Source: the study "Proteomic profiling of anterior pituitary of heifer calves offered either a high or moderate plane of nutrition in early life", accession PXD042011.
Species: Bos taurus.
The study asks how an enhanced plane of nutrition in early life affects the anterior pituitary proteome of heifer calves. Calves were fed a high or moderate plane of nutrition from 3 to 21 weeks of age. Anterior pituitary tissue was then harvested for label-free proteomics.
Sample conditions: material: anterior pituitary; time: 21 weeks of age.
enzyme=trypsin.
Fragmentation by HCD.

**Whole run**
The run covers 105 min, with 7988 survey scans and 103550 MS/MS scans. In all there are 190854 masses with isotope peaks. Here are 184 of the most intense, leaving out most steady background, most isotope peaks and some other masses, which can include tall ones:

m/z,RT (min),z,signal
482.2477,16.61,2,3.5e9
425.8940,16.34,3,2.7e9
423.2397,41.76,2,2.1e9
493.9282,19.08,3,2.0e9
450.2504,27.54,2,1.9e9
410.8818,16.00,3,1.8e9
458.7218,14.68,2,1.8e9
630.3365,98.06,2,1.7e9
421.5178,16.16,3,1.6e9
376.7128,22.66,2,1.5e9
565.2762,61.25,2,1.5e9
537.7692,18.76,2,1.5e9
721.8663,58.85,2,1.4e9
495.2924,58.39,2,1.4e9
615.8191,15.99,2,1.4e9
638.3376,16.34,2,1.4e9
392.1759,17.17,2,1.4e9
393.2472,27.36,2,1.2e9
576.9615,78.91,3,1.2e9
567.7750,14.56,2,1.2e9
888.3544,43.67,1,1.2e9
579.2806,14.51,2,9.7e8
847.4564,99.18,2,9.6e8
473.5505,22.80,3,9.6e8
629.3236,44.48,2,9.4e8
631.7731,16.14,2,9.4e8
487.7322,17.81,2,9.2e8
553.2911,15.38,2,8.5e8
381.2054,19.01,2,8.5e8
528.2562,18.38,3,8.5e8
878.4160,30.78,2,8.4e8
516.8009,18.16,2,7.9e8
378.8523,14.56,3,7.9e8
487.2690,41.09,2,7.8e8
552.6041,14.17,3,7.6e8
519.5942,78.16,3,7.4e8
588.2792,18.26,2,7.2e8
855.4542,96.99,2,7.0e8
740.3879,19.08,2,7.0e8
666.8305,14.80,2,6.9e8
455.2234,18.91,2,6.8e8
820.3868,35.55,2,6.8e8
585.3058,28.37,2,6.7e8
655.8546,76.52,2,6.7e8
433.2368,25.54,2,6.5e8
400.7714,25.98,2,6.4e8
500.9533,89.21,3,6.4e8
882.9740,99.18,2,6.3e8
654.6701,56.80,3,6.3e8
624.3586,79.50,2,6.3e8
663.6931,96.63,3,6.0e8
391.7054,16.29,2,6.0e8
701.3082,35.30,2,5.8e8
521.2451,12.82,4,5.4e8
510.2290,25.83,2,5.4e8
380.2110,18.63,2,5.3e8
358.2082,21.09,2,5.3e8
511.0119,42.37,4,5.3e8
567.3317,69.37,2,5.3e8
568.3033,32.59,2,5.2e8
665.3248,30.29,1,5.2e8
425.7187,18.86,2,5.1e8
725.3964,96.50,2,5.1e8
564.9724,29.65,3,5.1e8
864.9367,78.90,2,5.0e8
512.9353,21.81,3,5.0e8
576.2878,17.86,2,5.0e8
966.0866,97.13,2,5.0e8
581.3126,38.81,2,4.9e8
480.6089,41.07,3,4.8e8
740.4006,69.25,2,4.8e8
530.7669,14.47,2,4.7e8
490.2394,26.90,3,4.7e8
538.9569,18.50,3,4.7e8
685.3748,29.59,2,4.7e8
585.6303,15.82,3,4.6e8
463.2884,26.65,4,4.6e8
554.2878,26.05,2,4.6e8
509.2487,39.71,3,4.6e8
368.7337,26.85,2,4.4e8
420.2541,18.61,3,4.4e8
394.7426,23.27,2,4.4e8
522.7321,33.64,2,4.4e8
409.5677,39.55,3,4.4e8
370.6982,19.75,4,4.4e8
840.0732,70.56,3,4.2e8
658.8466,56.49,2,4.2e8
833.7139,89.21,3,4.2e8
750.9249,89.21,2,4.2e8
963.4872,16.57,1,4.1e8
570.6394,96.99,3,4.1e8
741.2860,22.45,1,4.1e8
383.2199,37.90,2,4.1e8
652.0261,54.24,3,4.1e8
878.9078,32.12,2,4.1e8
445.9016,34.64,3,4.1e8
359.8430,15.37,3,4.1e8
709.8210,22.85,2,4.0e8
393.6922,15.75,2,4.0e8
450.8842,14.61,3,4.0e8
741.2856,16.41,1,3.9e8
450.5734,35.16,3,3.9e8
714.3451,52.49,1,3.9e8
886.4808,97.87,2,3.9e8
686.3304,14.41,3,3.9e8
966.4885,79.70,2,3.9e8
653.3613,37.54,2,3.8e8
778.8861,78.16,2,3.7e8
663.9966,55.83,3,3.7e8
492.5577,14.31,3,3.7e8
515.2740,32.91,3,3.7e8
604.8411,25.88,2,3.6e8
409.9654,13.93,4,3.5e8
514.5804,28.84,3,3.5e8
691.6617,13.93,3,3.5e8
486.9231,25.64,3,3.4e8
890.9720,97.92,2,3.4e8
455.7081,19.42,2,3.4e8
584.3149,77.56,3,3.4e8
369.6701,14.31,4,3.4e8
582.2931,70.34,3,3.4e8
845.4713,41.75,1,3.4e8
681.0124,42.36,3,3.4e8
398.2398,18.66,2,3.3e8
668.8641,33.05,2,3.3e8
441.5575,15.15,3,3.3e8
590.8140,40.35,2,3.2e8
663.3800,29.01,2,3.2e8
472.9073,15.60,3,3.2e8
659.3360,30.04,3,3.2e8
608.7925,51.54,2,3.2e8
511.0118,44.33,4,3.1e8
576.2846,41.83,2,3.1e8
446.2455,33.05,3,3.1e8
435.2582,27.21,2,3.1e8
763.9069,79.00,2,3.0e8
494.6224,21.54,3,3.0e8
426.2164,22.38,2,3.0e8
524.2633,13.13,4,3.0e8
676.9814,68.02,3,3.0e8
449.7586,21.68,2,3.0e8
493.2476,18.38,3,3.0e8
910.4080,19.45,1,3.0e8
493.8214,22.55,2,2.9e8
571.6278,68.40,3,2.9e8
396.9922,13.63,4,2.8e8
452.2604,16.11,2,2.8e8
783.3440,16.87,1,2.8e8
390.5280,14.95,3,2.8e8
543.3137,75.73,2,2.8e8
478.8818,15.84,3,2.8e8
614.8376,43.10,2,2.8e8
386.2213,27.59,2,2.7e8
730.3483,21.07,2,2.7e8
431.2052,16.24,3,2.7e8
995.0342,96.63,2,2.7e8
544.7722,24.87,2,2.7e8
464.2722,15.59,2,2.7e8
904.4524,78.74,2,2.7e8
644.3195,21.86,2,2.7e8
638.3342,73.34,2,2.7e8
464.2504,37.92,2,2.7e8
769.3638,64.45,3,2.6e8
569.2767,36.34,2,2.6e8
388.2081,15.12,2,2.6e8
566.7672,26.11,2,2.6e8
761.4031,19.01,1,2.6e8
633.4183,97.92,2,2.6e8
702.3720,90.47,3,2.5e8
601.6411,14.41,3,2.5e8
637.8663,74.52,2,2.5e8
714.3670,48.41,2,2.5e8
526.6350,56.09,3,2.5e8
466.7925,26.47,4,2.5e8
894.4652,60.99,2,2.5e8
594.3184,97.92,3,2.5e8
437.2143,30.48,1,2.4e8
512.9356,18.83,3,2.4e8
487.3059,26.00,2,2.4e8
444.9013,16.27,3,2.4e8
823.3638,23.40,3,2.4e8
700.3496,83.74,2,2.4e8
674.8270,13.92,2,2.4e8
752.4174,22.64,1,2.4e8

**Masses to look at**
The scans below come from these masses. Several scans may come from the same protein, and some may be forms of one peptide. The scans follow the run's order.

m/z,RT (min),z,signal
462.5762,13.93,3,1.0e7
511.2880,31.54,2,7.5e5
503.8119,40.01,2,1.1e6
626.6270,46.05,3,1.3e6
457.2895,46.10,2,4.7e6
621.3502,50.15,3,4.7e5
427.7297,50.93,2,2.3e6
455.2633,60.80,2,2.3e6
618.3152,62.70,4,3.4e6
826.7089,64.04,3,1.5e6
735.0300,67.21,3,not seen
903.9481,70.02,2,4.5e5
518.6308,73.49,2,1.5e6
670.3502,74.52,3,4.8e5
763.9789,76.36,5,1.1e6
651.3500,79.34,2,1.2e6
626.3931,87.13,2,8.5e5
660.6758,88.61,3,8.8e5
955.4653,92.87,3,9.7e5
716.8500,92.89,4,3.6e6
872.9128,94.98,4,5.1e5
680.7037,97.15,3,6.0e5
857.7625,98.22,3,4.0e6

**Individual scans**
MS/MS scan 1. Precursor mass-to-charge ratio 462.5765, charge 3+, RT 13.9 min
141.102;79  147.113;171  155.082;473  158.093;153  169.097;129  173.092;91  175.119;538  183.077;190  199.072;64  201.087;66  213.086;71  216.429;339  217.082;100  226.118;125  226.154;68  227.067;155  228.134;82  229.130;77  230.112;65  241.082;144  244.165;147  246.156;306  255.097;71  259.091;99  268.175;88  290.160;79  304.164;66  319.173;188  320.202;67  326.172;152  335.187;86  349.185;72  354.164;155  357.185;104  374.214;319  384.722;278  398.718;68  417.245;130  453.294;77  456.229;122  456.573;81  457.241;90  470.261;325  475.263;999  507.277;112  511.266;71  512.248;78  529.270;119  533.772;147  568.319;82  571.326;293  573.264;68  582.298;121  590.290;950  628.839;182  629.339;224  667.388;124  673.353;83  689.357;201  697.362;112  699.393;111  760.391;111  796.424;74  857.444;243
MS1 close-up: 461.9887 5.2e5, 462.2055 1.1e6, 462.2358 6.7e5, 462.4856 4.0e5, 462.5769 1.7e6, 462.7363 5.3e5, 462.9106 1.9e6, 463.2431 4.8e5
Identified fragments: 175.119 y1 +R, 246.156 y2 +A, 374.214 y3 +Q, 475.263 y4 +T, 590.290 y5 +D, 689.357 y6 +V, 760.391 y7 +A, 857.444 y8 +P, 507.277 y9 2+ +R, 571.326 y10 2+ +K, 628.839 y11 2+ +D, 529.270 b4, 697.362 b6 +PA, 349.185 b6 2+, 796.424 b7 +V, 398.718 b7 2+, 456.229 b8 2+ +D, 158.093 y1-NH3, 229.130 y2-NH3, 357.185 y3-NH3, 573.264 y5-NH3, 227.067 b2-H2O, 511.266 b4-H2O, 512.248 b4-NH3, 217.082 a2, 456.573 precursor-H2O 3+, 141.102 internal PA-CO, 169.097 internal PA, 230.112 internal TQ, 453.294 internal KRPA, 629.339 y11 2+ isotope
Possible identities:
1) (ac)-SDKRPAVDTQAR (99%)

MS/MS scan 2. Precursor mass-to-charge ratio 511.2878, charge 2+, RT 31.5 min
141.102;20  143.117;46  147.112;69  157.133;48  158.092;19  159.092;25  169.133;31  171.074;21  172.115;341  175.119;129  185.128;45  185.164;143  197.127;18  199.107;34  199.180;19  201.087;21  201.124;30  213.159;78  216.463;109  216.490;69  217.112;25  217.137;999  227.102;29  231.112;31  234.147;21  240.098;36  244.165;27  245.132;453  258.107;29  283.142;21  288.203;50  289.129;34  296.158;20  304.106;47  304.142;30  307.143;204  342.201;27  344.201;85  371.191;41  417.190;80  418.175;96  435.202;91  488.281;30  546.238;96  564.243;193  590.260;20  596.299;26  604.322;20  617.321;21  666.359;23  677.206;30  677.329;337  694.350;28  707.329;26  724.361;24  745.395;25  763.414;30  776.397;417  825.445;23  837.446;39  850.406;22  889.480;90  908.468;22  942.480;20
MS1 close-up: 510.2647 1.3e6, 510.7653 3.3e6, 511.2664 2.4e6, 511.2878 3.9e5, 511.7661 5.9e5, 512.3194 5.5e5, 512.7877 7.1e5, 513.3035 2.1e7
Identified fragments: 147.112 y1 +K, 234.147 y2 +S, 596.299 y5 +QSF, 724.361 y6 +Q, 837.446 y7 +L, 185.128 b2 +IA, 707.329 y6-NH3, 157.133 a2
Possible identities:
1) IALQQSFSK (90%)

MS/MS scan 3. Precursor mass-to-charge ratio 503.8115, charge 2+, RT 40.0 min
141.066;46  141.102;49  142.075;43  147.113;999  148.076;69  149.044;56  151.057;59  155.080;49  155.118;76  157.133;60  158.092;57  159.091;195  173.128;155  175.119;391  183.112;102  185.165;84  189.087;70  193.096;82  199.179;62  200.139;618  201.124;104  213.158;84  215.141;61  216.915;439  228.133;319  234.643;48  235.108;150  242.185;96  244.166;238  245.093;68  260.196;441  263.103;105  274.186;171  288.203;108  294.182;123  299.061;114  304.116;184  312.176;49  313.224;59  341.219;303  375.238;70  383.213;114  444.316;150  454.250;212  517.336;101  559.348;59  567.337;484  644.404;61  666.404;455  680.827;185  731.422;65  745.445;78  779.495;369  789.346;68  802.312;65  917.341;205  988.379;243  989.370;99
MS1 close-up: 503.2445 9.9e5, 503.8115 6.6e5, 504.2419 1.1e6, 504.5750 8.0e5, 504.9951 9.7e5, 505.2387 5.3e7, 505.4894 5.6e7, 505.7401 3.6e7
Identified fragments: 175.119 y1 +R, 312.176 y2 +H, 383.213 y3 +A, 454.250 y4 +A, 567.337 y5 +L, 666.404 y6 +V, 779.495 y7 +L, 228.133 b2 +NL, 341.219 b3 +L, 158.092 y1-NH3, 200.139 a2, 313.224 a3
Possible identities:
1) NLLVLAAHR (99%)

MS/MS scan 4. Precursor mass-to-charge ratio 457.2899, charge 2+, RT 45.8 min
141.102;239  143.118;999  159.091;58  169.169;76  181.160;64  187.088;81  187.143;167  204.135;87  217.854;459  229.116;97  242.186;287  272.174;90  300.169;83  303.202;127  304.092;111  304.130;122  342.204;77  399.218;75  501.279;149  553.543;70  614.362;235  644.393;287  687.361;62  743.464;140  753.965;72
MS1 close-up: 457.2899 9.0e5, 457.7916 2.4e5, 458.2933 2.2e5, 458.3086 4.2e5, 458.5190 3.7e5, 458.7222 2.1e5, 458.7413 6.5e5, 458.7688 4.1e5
Identified fragments: 204.135 y2 +GK, 300.169 b2 +WL, 272.174 a2, 159.091 Imm-W
Possible identities:
1) WLKLPAGK picked at isotope +1 (30%)

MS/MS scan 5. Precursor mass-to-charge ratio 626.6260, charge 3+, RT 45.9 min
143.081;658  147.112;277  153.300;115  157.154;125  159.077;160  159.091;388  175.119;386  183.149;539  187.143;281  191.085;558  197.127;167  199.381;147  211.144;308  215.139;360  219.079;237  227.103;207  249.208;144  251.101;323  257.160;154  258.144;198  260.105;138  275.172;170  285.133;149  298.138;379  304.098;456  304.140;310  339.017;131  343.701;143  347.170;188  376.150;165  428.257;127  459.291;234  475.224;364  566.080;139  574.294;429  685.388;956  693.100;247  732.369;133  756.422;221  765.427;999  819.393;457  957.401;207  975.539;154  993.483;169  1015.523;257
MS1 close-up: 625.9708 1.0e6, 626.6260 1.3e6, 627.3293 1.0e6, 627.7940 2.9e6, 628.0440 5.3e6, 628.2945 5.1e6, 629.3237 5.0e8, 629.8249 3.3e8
Identified fragments: 175.119 y1 +R, 347.170 y3 +GD, 475.224 y4 +Q, 574.294 y5 +V, 732.369 y7 +SA, 819.393 y8 +S, 1015.523 y10 +PV, 219.079 b2 +SM, 191.085 a2, 258.144 internal SAV
Possible identities:
1) SMQMFHTPVSSAVQGDR (99%)

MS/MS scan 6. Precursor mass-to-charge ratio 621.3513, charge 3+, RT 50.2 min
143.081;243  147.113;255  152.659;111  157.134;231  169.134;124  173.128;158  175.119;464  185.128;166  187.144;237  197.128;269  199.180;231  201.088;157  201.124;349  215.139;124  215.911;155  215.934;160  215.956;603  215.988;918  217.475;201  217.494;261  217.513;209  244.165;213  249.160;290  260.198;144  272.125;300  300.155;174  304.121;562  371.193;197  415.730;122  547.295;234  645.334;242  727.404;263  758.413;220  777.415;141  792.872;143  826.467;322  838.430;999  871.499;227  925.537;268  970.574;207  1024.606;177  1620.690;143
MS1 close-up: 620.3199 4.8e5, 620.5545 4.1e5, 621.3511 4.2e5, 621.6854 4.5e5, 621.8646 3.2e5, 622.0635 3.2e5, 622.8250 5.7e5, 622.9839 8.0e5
Identified fragments: 175.119 y1 +R, 547.295 y5, 371.193 y7 2+ +GH, 838.430 y8 +P, 727.404 b7, 826.467 b8 +V, 925.537 b9 +V, 1024.606 b10 +V
Possible identities:
1) RILGTADVVVPGHGAPFR (90%)

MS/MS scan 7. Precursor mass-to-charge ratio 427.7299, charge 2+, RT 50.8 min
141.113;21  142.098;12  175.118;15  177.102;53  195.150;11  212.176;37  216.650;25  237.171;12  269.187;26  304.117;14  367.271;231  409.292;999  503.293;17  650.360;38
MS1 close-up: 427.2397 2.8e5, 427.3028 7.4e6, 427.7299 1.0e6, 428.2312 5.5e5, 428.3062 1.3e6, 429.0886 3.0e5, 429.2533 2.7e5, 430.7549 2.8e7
Identified fragments: 175.118 y1 +R, 503.293 y4 +NTL, 650.360 y5 +F, 177.102 a2
Possible identities:
1) GFFNTLR (90%)

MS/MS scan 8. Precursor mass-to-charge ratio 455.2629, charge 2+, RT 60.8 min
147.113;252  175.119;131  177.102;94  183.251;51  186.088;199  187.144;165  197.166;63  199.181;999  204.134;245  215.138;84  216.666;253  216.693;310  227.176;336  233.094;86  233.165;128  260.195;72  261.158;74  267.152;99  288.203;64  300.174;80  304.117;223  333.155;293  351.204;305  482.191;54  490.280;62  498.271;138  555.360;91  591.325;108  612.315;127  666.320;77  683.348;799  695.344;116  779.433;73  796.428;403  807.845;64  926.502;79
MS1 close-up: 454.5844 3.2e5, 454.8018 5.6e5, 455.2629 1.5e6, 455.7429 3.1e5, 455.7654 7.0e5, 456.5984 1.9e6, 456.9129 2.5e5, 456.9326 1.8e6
Identified fragments: 147.113 y1 +K, 204.134 y2 +G, 351.204 y3 +F, 498.271 y4 +F, 612.315 y5 +N, 683.348 y6 +A, 796.428 y7 +L, 227.176 b2 +IL, 666.320 y6-NH3, 199.181 a2, 186.088 internal AN, 333.155 internal ANF
Possible identities:
1) ILANFFGK (99%)

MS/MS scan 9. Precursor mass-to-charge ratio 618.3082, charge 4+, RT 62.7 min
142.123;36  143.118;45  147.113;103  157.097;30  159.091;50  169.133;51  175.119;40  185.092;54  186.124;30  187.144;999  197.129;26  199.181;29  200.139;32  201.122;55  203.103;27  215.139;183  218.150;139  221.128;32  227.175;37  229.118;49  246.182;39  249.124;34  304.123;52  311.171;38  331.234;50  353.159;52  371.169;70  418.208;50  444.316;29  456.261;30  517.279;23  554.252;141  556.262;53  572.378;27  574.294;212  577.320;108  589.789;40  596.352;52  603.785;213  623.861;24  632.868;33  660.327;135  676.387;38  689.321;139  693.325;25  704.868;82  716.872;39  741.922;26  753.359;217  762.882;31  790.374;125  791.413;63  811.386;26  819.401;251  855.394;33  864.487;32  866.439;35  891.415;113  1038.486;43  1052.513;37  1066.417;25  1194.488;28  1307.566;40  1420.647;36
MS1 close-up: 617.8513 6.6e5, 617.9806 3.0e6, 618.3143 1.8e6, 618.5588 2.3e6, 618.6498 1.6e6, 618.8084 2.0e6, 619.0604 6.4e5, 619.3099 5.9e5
Identified fragments: 175.119 y1 +R, 418.208 y3 +NE, 517.279 y4 +V, 574.294 y5 +G, 689.321 y6 +D, 790.374 y7 +T, 891.415 y8 +T, 1038.486 y9 +F, 556.262 b4, 693.325 b5 +H, 554.252 b9 2+, 603.785 b10 2+ +V, 660.327 b11 2+ +L, 716.872 b12 2+ +L
Possible identities:
1) RFHDHLGEDVLLFTTDGVNER (99%)

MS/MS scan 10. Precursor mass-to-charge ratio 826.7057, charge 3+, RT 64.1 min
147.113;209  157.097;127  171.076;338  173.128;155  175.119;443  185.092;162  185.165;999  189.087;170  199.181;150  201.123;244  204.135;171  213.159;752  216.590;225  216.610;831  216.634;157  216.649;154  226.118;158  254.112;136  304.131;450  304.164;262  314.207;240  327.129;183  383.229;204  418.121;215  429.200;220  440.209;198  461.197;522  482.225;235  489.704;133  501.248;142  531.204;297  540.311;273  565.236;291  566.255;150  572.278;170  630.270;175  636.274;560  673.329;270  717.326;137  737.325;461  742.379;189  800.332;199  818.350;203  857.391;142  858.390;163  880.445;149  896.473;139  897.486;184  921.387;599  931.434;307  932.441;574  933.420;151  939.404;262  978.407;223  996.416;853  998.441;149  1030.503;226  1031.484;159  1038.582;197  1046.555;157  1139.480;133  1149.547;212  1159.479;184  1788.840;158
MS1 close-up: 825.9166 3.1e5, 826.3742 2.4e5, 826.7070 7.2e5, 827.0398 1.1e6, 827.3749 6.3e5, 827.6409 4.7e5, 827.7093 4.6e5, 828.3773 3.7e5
Identified fragments: 175.119 y1 +R, 304.164 y2 +E, 565.236 y4 +NM(ox), 636.274 y5 +A, 737.325 y6 +T, 939.404 y7 +W(ox), 996.416 y8 +G, 1159.479 y9 +Y, 213.159 b2 +LV, 314.207 b3 +T, 818.350 b7, 931.434 b8 +I, 1030.503 b9 +V, 572.278 y5-CH4SO, 921.387 y7-H2O, 461.197 y7-H2O 2+, 978.407 y8-H2O, 489.704 y8-H2O 2+, 383.229 b4-H2O, 800.332 b7-H2O, 185.165 a2, 157.097 internal SP-CO, 171.076 internal TS-H2O, 173.128 internal VT-CO, 185.092 internal SP, 189.087 internal TS, 201.123 internal VT, 304.131 internal W(ox)T, 418.121 internal PC(cam)C(cam), 531.204 internal PC(cam)C(cam)I, 630.270 internal PC(cam)C(cam)IV
Possible identities:
1) LVTSPC(cam)C(cam)IVTSTYGW(ox)TANM(ox)ER (90%)

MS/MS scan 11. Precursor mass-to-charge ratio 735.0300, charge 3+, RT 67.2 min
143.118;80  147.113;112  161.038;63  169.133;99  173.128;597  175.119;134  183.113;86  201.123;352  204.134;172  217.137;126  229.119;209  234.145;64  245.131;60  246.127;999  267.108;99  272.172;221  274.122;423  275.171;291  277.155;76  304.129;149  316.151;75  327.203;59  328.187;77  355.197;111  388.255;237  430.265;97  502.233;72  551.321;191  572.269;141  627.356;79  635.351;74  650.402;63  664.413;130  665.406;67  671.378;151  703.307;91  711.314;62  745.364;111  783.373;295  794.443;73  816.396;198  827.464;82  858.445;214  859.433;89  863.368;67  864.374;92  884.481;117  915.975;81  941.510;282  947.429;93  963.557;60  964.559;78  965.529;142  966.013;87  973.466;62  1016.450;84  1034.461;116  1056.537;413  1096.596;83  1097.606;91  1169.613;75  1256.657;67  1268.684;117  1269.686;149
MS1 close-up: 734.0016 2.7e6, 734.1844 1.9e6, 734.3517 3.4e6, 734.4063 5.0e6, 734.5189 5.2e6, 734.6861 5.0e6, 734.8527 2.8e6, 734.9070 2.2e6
Identified fragments: 147.113 y1 +K, 204.134 y2 +G, 275.171 y3 +A, 388.255 y4 +I, 551.321 y5 +Y, 664.413 y6 +L, 827.464 y7 +Y, 884.481 y8 +G, 941.510 y9 +G, 1056.537 y10 +D, 1169.613 y11 +L, 1256.657 y12 +S, 245.131 b2 +IM, 745.364 b7, 816.396 b8 +A, 947.429 b9 +M, 1034.461 b10 +S, 1016.450 b10-H2O, 217.137 a2, 316.151 internal SLD
Possible identities:
1) IMKGEADAMSLDGGYLYIAGK (99%)

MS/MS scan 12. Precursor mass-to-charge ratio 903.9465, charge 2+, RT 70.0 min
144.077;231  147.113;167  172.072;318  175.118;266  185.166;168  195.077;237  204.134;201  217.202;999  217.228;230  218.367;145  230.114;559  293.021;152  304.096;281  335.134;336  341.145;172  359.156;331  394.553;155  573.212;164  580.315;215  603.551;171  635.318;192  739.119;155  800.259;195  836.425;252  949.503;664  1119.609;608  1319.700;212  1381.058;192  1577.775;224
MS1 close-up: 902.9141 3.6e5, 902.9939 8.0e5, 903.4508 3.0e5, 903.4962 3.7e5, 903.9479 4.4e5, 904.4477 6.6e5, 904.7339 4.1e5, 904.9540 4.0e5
Identified fragments: 175.118 y1 +R, 580.315 y4 +YIE, 836.425 y6 +QQ, 949.503 y7 +L, 1119.609 y9 +GI, 1319.700 y11 +AE, 1577.775 y13 +EE, 230.114 b2 +TQ, 359.156 b3 +E, 341.145 b3-H2O
Possible identities:
1) TQEEAEGILQQYIER (99%)

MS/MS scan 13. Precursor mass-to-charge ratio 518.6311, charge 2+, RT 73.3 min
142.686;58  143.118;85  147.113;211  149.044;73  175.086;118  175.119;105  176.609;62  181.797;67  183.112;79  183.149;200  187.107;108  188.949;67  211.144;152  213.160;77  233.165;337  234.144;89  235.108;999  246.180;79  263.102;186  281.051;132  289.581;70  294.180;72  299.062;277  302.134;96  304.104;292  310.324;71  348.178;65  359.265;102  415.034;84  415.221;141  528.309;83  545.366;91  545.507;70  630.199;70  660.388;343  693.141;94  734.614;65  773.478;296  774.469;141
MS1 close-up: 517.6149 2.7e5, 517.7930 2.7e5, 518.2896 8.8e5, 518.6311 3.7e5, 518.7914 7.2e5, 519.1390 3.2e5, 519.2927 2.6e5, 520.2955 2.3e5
Identified fragments: no ion series assigned
Possible identities: no reliable match

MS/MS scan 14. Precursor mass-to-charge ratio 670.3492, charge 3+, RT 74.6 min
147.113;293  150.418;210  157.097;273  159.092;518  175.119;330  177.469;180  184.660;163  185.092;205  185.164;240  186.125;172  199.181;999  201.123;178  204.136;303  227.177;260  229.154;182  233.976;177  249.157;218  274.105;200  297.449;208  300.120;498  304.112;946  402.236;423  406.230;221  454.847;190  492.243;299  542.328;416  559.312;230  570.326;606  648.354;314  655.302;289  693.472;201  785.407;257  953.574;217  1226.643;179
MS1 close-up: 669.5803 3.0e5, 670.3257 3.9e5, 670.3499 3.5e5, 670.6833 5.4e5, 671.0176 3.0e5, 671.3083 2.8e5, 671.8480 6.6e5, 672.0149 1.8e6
Identified fragments: 147.113 y1 +K, 204.136 y2 +G, 406.230 y4 +TT, 648.354 y6 +LE, 785.407 y7 +H, 1226.643 y11, 227.177 b2 +LL, 186.125 y2-H2O, 199.181 a2, 300.120 internal PSD, 159.092 Imm-W
Possible identities:
1) LLPSDWAAEQLHLETTGK (90%)

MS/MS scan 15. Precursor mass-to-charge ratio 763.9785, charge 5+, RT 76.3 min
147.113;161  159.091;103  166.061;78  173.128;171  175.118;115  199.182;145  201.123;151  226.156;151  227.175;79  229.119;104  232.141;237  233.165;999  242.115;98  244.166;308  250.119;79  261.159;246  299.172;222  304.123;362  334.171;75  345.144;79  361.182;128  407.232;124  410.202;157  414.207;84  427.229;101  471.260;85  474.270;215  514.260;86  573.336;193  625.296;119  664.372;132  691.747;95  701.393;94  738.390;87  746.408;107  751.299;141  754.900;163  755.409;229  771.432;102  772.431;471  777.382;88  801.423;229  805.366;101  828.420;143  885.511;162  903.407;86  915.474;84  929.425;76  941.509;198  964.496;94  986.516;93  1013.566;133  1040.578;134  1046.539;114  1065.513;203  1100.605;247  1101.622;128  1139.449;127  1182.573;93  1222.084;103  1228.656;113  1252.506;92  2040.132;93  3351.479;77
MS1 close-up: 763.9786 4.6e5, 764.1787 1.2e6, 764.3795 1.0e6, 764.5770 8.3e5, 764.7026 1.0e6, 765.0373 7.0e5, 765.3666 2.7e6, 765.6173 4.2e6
Identified fragments: 147.113 y1 +K, 244.166 y2 +P, 407.232 y3 +Y, 664.372 y6 +GSI, 801.423 y7 +H, 1222.084 y21 2+, 261.159 b2 +FI, 1065.513 b9, 1182.573 b21 2+, 226.156 y2-H2O, 233.165 a2
Possible identities:
1) FISEQVSHHPPISAFYSEGLHQDFLFHGSIYPK picked at isotope +1 (90%)

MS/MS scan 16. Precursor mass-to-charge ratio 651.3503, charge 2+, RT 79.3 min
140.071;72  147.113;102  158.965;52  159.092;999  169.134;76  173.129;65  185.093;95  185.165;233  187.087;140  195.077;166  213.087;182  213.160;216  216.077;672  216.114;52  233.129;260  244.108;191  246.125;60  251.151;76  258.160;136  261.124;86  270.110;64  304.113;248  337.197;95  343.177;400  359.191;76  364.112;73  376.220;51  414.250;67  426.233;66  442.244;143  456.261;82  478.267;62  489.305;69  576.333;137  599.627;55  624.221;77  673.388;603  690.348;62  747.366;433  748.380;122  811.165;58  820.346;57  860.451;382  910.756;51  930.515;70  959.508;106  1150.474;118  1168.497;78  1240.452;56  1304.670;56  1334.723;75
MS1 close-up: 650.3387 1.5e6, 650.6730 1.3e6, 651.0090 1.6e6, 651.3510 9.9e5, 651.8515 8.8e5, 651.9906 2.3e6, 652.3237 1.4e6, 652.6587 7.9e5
Identified fragments: 147.113 y1 +K, 478.267 y4 +SLM, 690.348 y6 +PD, 747.366 y7 +G, 860.451 y8 +L, 959.508 y9 +V, 343.177 b3 +VGW, 442.244 b4 +V, 261.124 y2-NH3, 414.250 a4, 270.110 internal GPD, 456.261 internal GWVL, 159.092 Imm-W
Possible identities:
1) VGWVLGPDSLMK (99%)

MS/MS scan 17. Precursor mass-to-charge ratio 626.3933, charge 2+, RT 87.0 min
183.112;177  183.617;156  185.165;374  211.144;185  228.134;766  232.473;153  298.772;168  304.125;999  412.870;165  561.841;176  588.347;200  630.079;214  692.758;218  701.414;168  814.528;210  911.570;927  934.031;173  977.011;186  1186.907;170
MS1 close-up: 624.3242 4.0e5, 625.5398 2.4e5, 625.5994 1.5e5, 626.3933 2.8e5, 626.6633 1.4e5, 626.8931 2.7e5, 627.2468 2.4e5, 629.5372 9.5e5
Identified fragments: 588.347 y6, 814.528 y8 +LL, 911.570 y9 +P, 228.134 b3 +AGV
Possible identities:
1) AGVLPLLTGAIAR (90%)

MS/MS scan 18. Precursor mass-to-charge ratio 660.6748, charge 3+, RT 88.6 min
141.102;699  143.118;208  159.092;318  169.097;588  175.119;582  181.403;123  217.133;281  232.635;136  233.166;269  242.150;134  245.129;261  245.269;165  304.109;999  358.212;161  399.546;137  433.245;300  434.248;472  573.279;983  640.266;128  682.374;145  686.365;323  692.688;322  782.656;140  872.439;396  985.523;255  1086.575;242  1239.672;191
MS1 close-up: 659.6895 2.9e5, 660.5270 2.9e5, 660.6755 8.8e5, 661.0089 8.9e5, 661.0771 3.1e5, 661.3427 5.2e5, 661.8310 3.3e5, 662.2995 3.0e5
Identified fragments: 175.119 y1 +R, 573.279 y4 +PWD, 686.365 y5 +L, 872.439 y6 +W, 985.523 y7 +L, 1086.575 y8 +T, 169.097 b2 +AP, 141.102 a2, 217.133 internal PF-CO, 245.129 internal PF, 358.212 internal PFI, 159.092 Imm-W
Possible identities:
1) APFIAQEHTLWLPWDR (90%)

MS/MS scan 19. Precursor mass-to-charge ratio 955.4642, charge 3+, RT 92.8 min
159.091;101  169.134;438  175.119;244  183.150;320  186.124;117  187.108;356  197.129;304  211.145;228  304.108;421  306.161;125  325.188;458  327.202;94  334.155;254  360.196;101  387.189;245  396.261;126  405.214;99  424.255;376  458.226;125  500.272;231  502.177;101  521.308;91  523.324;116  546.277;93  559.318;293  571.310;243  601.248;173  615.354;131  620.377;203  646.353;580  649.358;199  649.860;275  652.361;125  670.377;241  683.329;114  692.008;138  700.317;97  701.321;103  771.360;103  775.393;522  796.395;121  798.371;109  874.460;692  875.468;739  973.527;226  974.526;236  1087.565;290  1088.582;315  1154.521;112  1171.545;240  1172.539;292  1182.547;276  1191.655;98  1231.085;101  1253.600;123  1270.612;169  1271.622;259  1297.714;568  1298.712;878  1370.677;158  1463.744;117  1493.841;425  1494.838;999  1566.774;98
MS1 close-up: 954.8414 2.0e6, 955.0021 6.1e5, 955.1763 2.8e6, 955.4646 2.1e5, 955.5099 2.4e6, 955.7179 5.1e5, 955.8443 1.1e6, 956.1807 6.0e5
Identified fragments: 175.119 y1 +R, 360.196 y3 +GQ, 546.277 y4 +W, 683.329 y5 +H, 798.371 y6 +D, 405.214 b3 +KFE, 701.321 y11-NH3 2+, 796.395 b14-H2O 2+, 159.091 Imm-W
Possible identities:
1) KFEPTGPLVNSEFYTGWLDHWGQR (90%)

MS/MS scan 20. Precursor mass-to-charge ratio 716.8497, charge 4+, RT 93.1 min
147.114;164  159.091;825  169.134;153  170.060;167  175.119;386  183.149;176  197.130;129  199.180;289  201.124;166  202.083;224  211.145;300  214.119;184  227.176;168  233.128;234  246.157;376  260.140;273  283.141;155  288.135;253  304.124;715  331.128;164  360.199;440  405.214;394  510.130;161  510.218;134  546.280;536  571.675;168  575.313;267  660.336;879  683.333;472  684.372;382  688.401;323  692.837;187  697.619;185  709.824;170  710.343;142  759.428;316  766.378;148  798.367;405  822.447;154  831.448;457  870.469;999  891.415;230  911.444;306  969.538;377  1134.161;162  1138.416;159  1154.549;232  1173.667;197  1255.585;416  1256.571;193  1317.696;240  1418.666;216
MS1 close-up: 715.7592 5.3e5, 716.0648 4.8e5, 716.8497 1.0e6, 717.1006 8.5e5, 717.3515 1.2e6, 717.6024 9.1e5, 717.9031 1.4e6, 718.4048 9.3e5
The same neutral mass as scan 19, at another charge and at about the same time. Recurring here: scan 19's b3, y1, y3, y4, y5 and y6.
Identified fragments: 175.119 y1 +R, 360.199 y3 +GQ, 546.280 y4 +W, 683.333 y5 +H, 798.367 y6 +D, 911.444 y7 +L, 1154.549 y9 +GW, 1255.585 y10 +T, 1418.666 y11 +Y, 709.824 y11 2+, 891.415 y14 2+ +SEF, 405.214 b3 +KFE, 660.336 b6 +PTG, 870.469 b8 +PL, 969.538 b9 +V, 183.149 internal PL-CO, 202.083 internal NS, 211.145 internal PL, 214.119 internal VN, 159.091 Imm-W
Possible identities:
1) KFEPTGPLVNSEFYTGWLDHWGQR (99%)

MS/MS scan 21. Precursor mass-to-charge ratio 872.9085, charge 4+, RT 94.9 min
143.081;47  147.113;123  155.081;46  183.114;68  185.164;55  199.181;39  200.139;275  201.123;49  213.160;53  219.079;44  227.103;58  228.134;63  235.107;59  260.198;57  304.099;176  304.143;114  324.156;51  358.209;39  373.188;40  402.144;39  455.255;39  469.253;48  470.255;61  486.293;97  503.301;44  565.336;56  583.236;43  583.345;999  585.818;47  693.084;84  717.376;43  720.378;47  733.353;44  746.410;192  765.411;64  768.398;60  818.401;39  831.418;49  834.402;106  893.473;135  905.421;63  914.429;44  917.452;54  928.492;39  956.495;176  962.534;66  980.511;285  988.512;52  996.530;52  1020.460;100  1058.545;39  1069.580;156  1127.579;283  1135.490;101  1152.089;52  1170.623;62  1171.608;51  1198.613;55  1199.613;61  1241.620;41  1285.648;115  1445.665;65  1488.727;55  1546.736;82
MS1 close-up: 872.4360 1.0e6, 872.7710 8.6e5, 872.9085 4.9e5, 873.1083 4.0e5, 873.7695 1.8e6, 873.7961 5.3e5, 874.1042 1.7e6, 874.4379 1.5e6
Identified fragments: 147.113 y1 +K, 260.198 y2 +I, 503.301 y4 +WG, 733.353 y6 +DD, 834.402 y7 +T, 1020.460 y9 +DA, 1135.490 y10 +D, 228.134 b2 +NL, 1285.648 b11, 917.452 b16-H2O 2+, 200.139 a2
Possible identities:
1) NLSQILSDREEIAHNMQC(cam)TLDDATDDWGIK (90%)

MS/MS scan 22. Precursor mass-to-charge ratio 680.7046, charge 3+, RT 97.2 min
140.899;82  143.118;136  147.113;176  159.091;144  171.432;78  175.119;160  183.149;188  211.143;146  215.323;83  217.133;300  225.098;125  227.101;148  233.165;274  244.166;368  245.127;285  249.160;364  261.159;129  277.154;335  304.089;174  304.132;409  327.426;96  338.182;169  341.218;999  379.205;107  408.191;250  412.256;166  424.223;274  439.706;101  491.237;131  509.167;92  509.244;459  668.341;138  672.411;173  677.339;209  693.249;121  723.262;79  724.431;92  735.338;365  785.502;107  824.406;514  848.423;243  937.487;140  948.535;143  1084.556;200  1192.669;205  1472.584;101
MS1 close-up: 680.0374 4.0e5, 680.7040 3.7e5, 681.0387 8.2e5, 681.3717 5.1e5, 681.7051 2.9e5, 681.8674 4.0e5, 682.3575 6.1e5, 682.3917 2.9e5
Identified fragments: 147.113 y1 +K, 244.166 y2 +P, 341.218 y3 +P, 412.256 y4 +A, 672.411 y6 +FI, 1192.669 y10, 225.098 b2 +SH, 338.182 b3 +L, 509.244 b5 +GN, 735.338 b7 +PE, 848.423 b8 +L, 491.237 b5-H2O, 408.191 internal PFY, 424.223 internal FYL, 668.341 internal PFYLF
Possible identities:
1) SHLGNPELPFYLFIAPPK (99%)

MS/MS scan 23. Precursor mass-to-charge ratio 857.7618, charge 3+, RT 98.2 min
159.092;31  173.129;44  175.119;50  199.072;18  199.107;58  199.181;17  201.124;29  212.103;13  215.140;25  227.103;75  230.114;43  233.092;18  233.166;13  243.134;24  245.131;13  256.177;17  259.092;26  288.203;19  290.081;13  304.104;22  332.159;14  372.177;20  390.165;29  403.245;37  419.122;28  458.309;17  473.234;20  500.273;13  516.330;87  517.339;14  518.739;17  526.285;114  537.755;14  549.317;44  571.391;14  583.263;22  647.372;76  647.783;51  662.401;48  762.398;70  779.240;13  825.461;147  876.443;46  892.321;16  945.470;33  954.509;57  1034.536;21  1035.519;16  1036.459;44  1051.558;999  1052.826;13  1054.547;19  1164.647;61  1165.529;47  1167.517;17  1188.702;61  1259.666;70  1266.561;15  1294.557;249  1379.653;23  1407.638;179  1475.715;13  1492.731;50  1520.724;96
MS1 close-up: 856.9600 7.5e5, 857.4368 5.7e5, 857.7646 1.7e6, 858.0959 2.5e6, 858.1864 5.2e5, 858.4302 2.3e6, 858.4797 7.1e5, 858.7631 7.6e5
Identified fragments: 175.119 y1 +R, 288.203 y2 +I, 549.317 y4 +NF, 662.401 y5 +L, 825.461 y6 +Y, 954.509 y7 +E, 1051.558 y8 +P, 526.285 y8 2+, 1164.647 y9 +I, 256.177 b2 +RV, 403.245 b3 +F, 516.330 b4 +I, 647.372 b5 +M, 762.398 b6 +D, 876.443 b7 +N, 1036.459 b8 +C(cam), 518.739 b8 2+, 1165.529 b9 +E, 583.263 b9 2+, 1294.557 b10 +E, 647.783 b10 2+, 1407.638 b11 +L, 1520.724 b12 +I, 1034.536 y8-NH3, 1266.561 a10, 1379.653 a11, 1492.731 a12, 199.107 internal PE-CO, 215.140 internal EL-CO, 227.103 internal PE, 243.134 internal EL, 245.131 internal IM, 259.092 internal EE, 290.081 internal C(cam)E, 372.177 internal EEL, 390.165 internal PEY, 419.122 internal C(cam)EE
Possible identities:
1) RVFIMDNC(cam)EELIPEYLNFIR (99%)

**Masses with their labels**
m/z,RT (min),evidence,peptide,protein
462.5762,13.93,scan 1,(ac)-SDKRPAVDTQAR,STOM
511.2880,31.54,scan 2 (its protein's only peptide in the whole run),IALQQSFSK,DIP2B (rests on one peptide)
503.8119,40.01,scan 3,NLLVLAAHR,ATG7
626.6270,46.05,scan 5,SMQMFHTPVSSAVQGDR,EEFSEC
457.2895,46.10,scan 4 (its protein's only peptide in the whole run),WLKLPAGK picked at isotope +1 (only a guess),"ASPSCR1, if the peptide is right (rests on one peptide)"
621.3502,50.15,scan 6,RILGTADVVVPGHGAPFR,MBLAC1
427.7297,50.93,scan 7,GFFNTLR,DHRS7
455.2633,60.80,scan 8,ILANFFGK,KYAT1
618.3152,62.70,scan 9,RFHDHLGEDVLLFTTDGVNER,GLB1
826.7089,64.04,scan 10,LVTSPC(cam)C(cam)IVTSTYGW(ox)TANM(ox)ER,HSP90AA1
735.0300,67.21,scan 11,IMKGEADAMSLDGGYLYIAGK,TF
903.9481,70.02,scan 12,TQEEAEGILQQYIER,LIMCH1
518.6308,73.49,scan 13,not assigned,-
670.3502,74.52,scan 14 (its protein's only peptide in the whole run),LLPSDWAAEQLHLETTGK,PXYLP1 (rests on one peptide)
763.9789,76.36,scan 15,FISEQVSHHPPISAFYSEGLHQDFLFHGSIYPK picked at isotope +1,OSBPL2
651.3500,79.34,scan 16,VGWVLGPDSLMK,KYAT1
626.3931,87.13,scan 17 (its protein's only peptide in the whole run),AGVLPLLTGAIAR,ARMC6 (rests on one peptide)
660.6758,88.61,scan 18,APFIAQEHTLWLPWDR,TENM4
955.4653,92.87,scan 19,KFEPTGPLVNSEFYTGWLDHWGQR,GLB1
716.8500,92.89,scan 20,KFEPTGPLVNSEFYTGWLDHWGQR,GLB1
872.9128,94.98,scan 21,NLSQILSDREEIAHNMQC(cam)TLDDATDDWGIK,STOM
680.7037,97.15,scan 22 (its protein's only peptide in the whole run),SHLGNPELPFYLFIAPPK,ASPSCR1 (rests on one peptide)
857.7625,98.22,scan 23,RVFIMDNC(cam)EELIPEYLNFIR,HSP90AA1

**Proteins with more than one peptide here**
- Scans 1 and 21: 2 peptides of STOM protein (STOM, A8E4P3). These scans cover residues 2-13 and 159-188 of its 284 residues.
- Scans 8 and 16: 2 peptides of Kynurenine aminotransferase 1 (KYAT1, A0AAA9TKC4). These scans cover residues 90-97 and 271-282 of its 448 residues.
- Scans 9, 19 and 20: 2 peptides of Beta-galactosidase (GLB1, Q58D55). These scans cover residues 205-225 and 256-279 of its 653 residues.
- Scans 10 and 23: 2 peptides of Heat shock protein HSP 90-alpha (HSP90AA1, Q76LV2). These scans cover residues 368-387 and 593-613 of its 733 residues.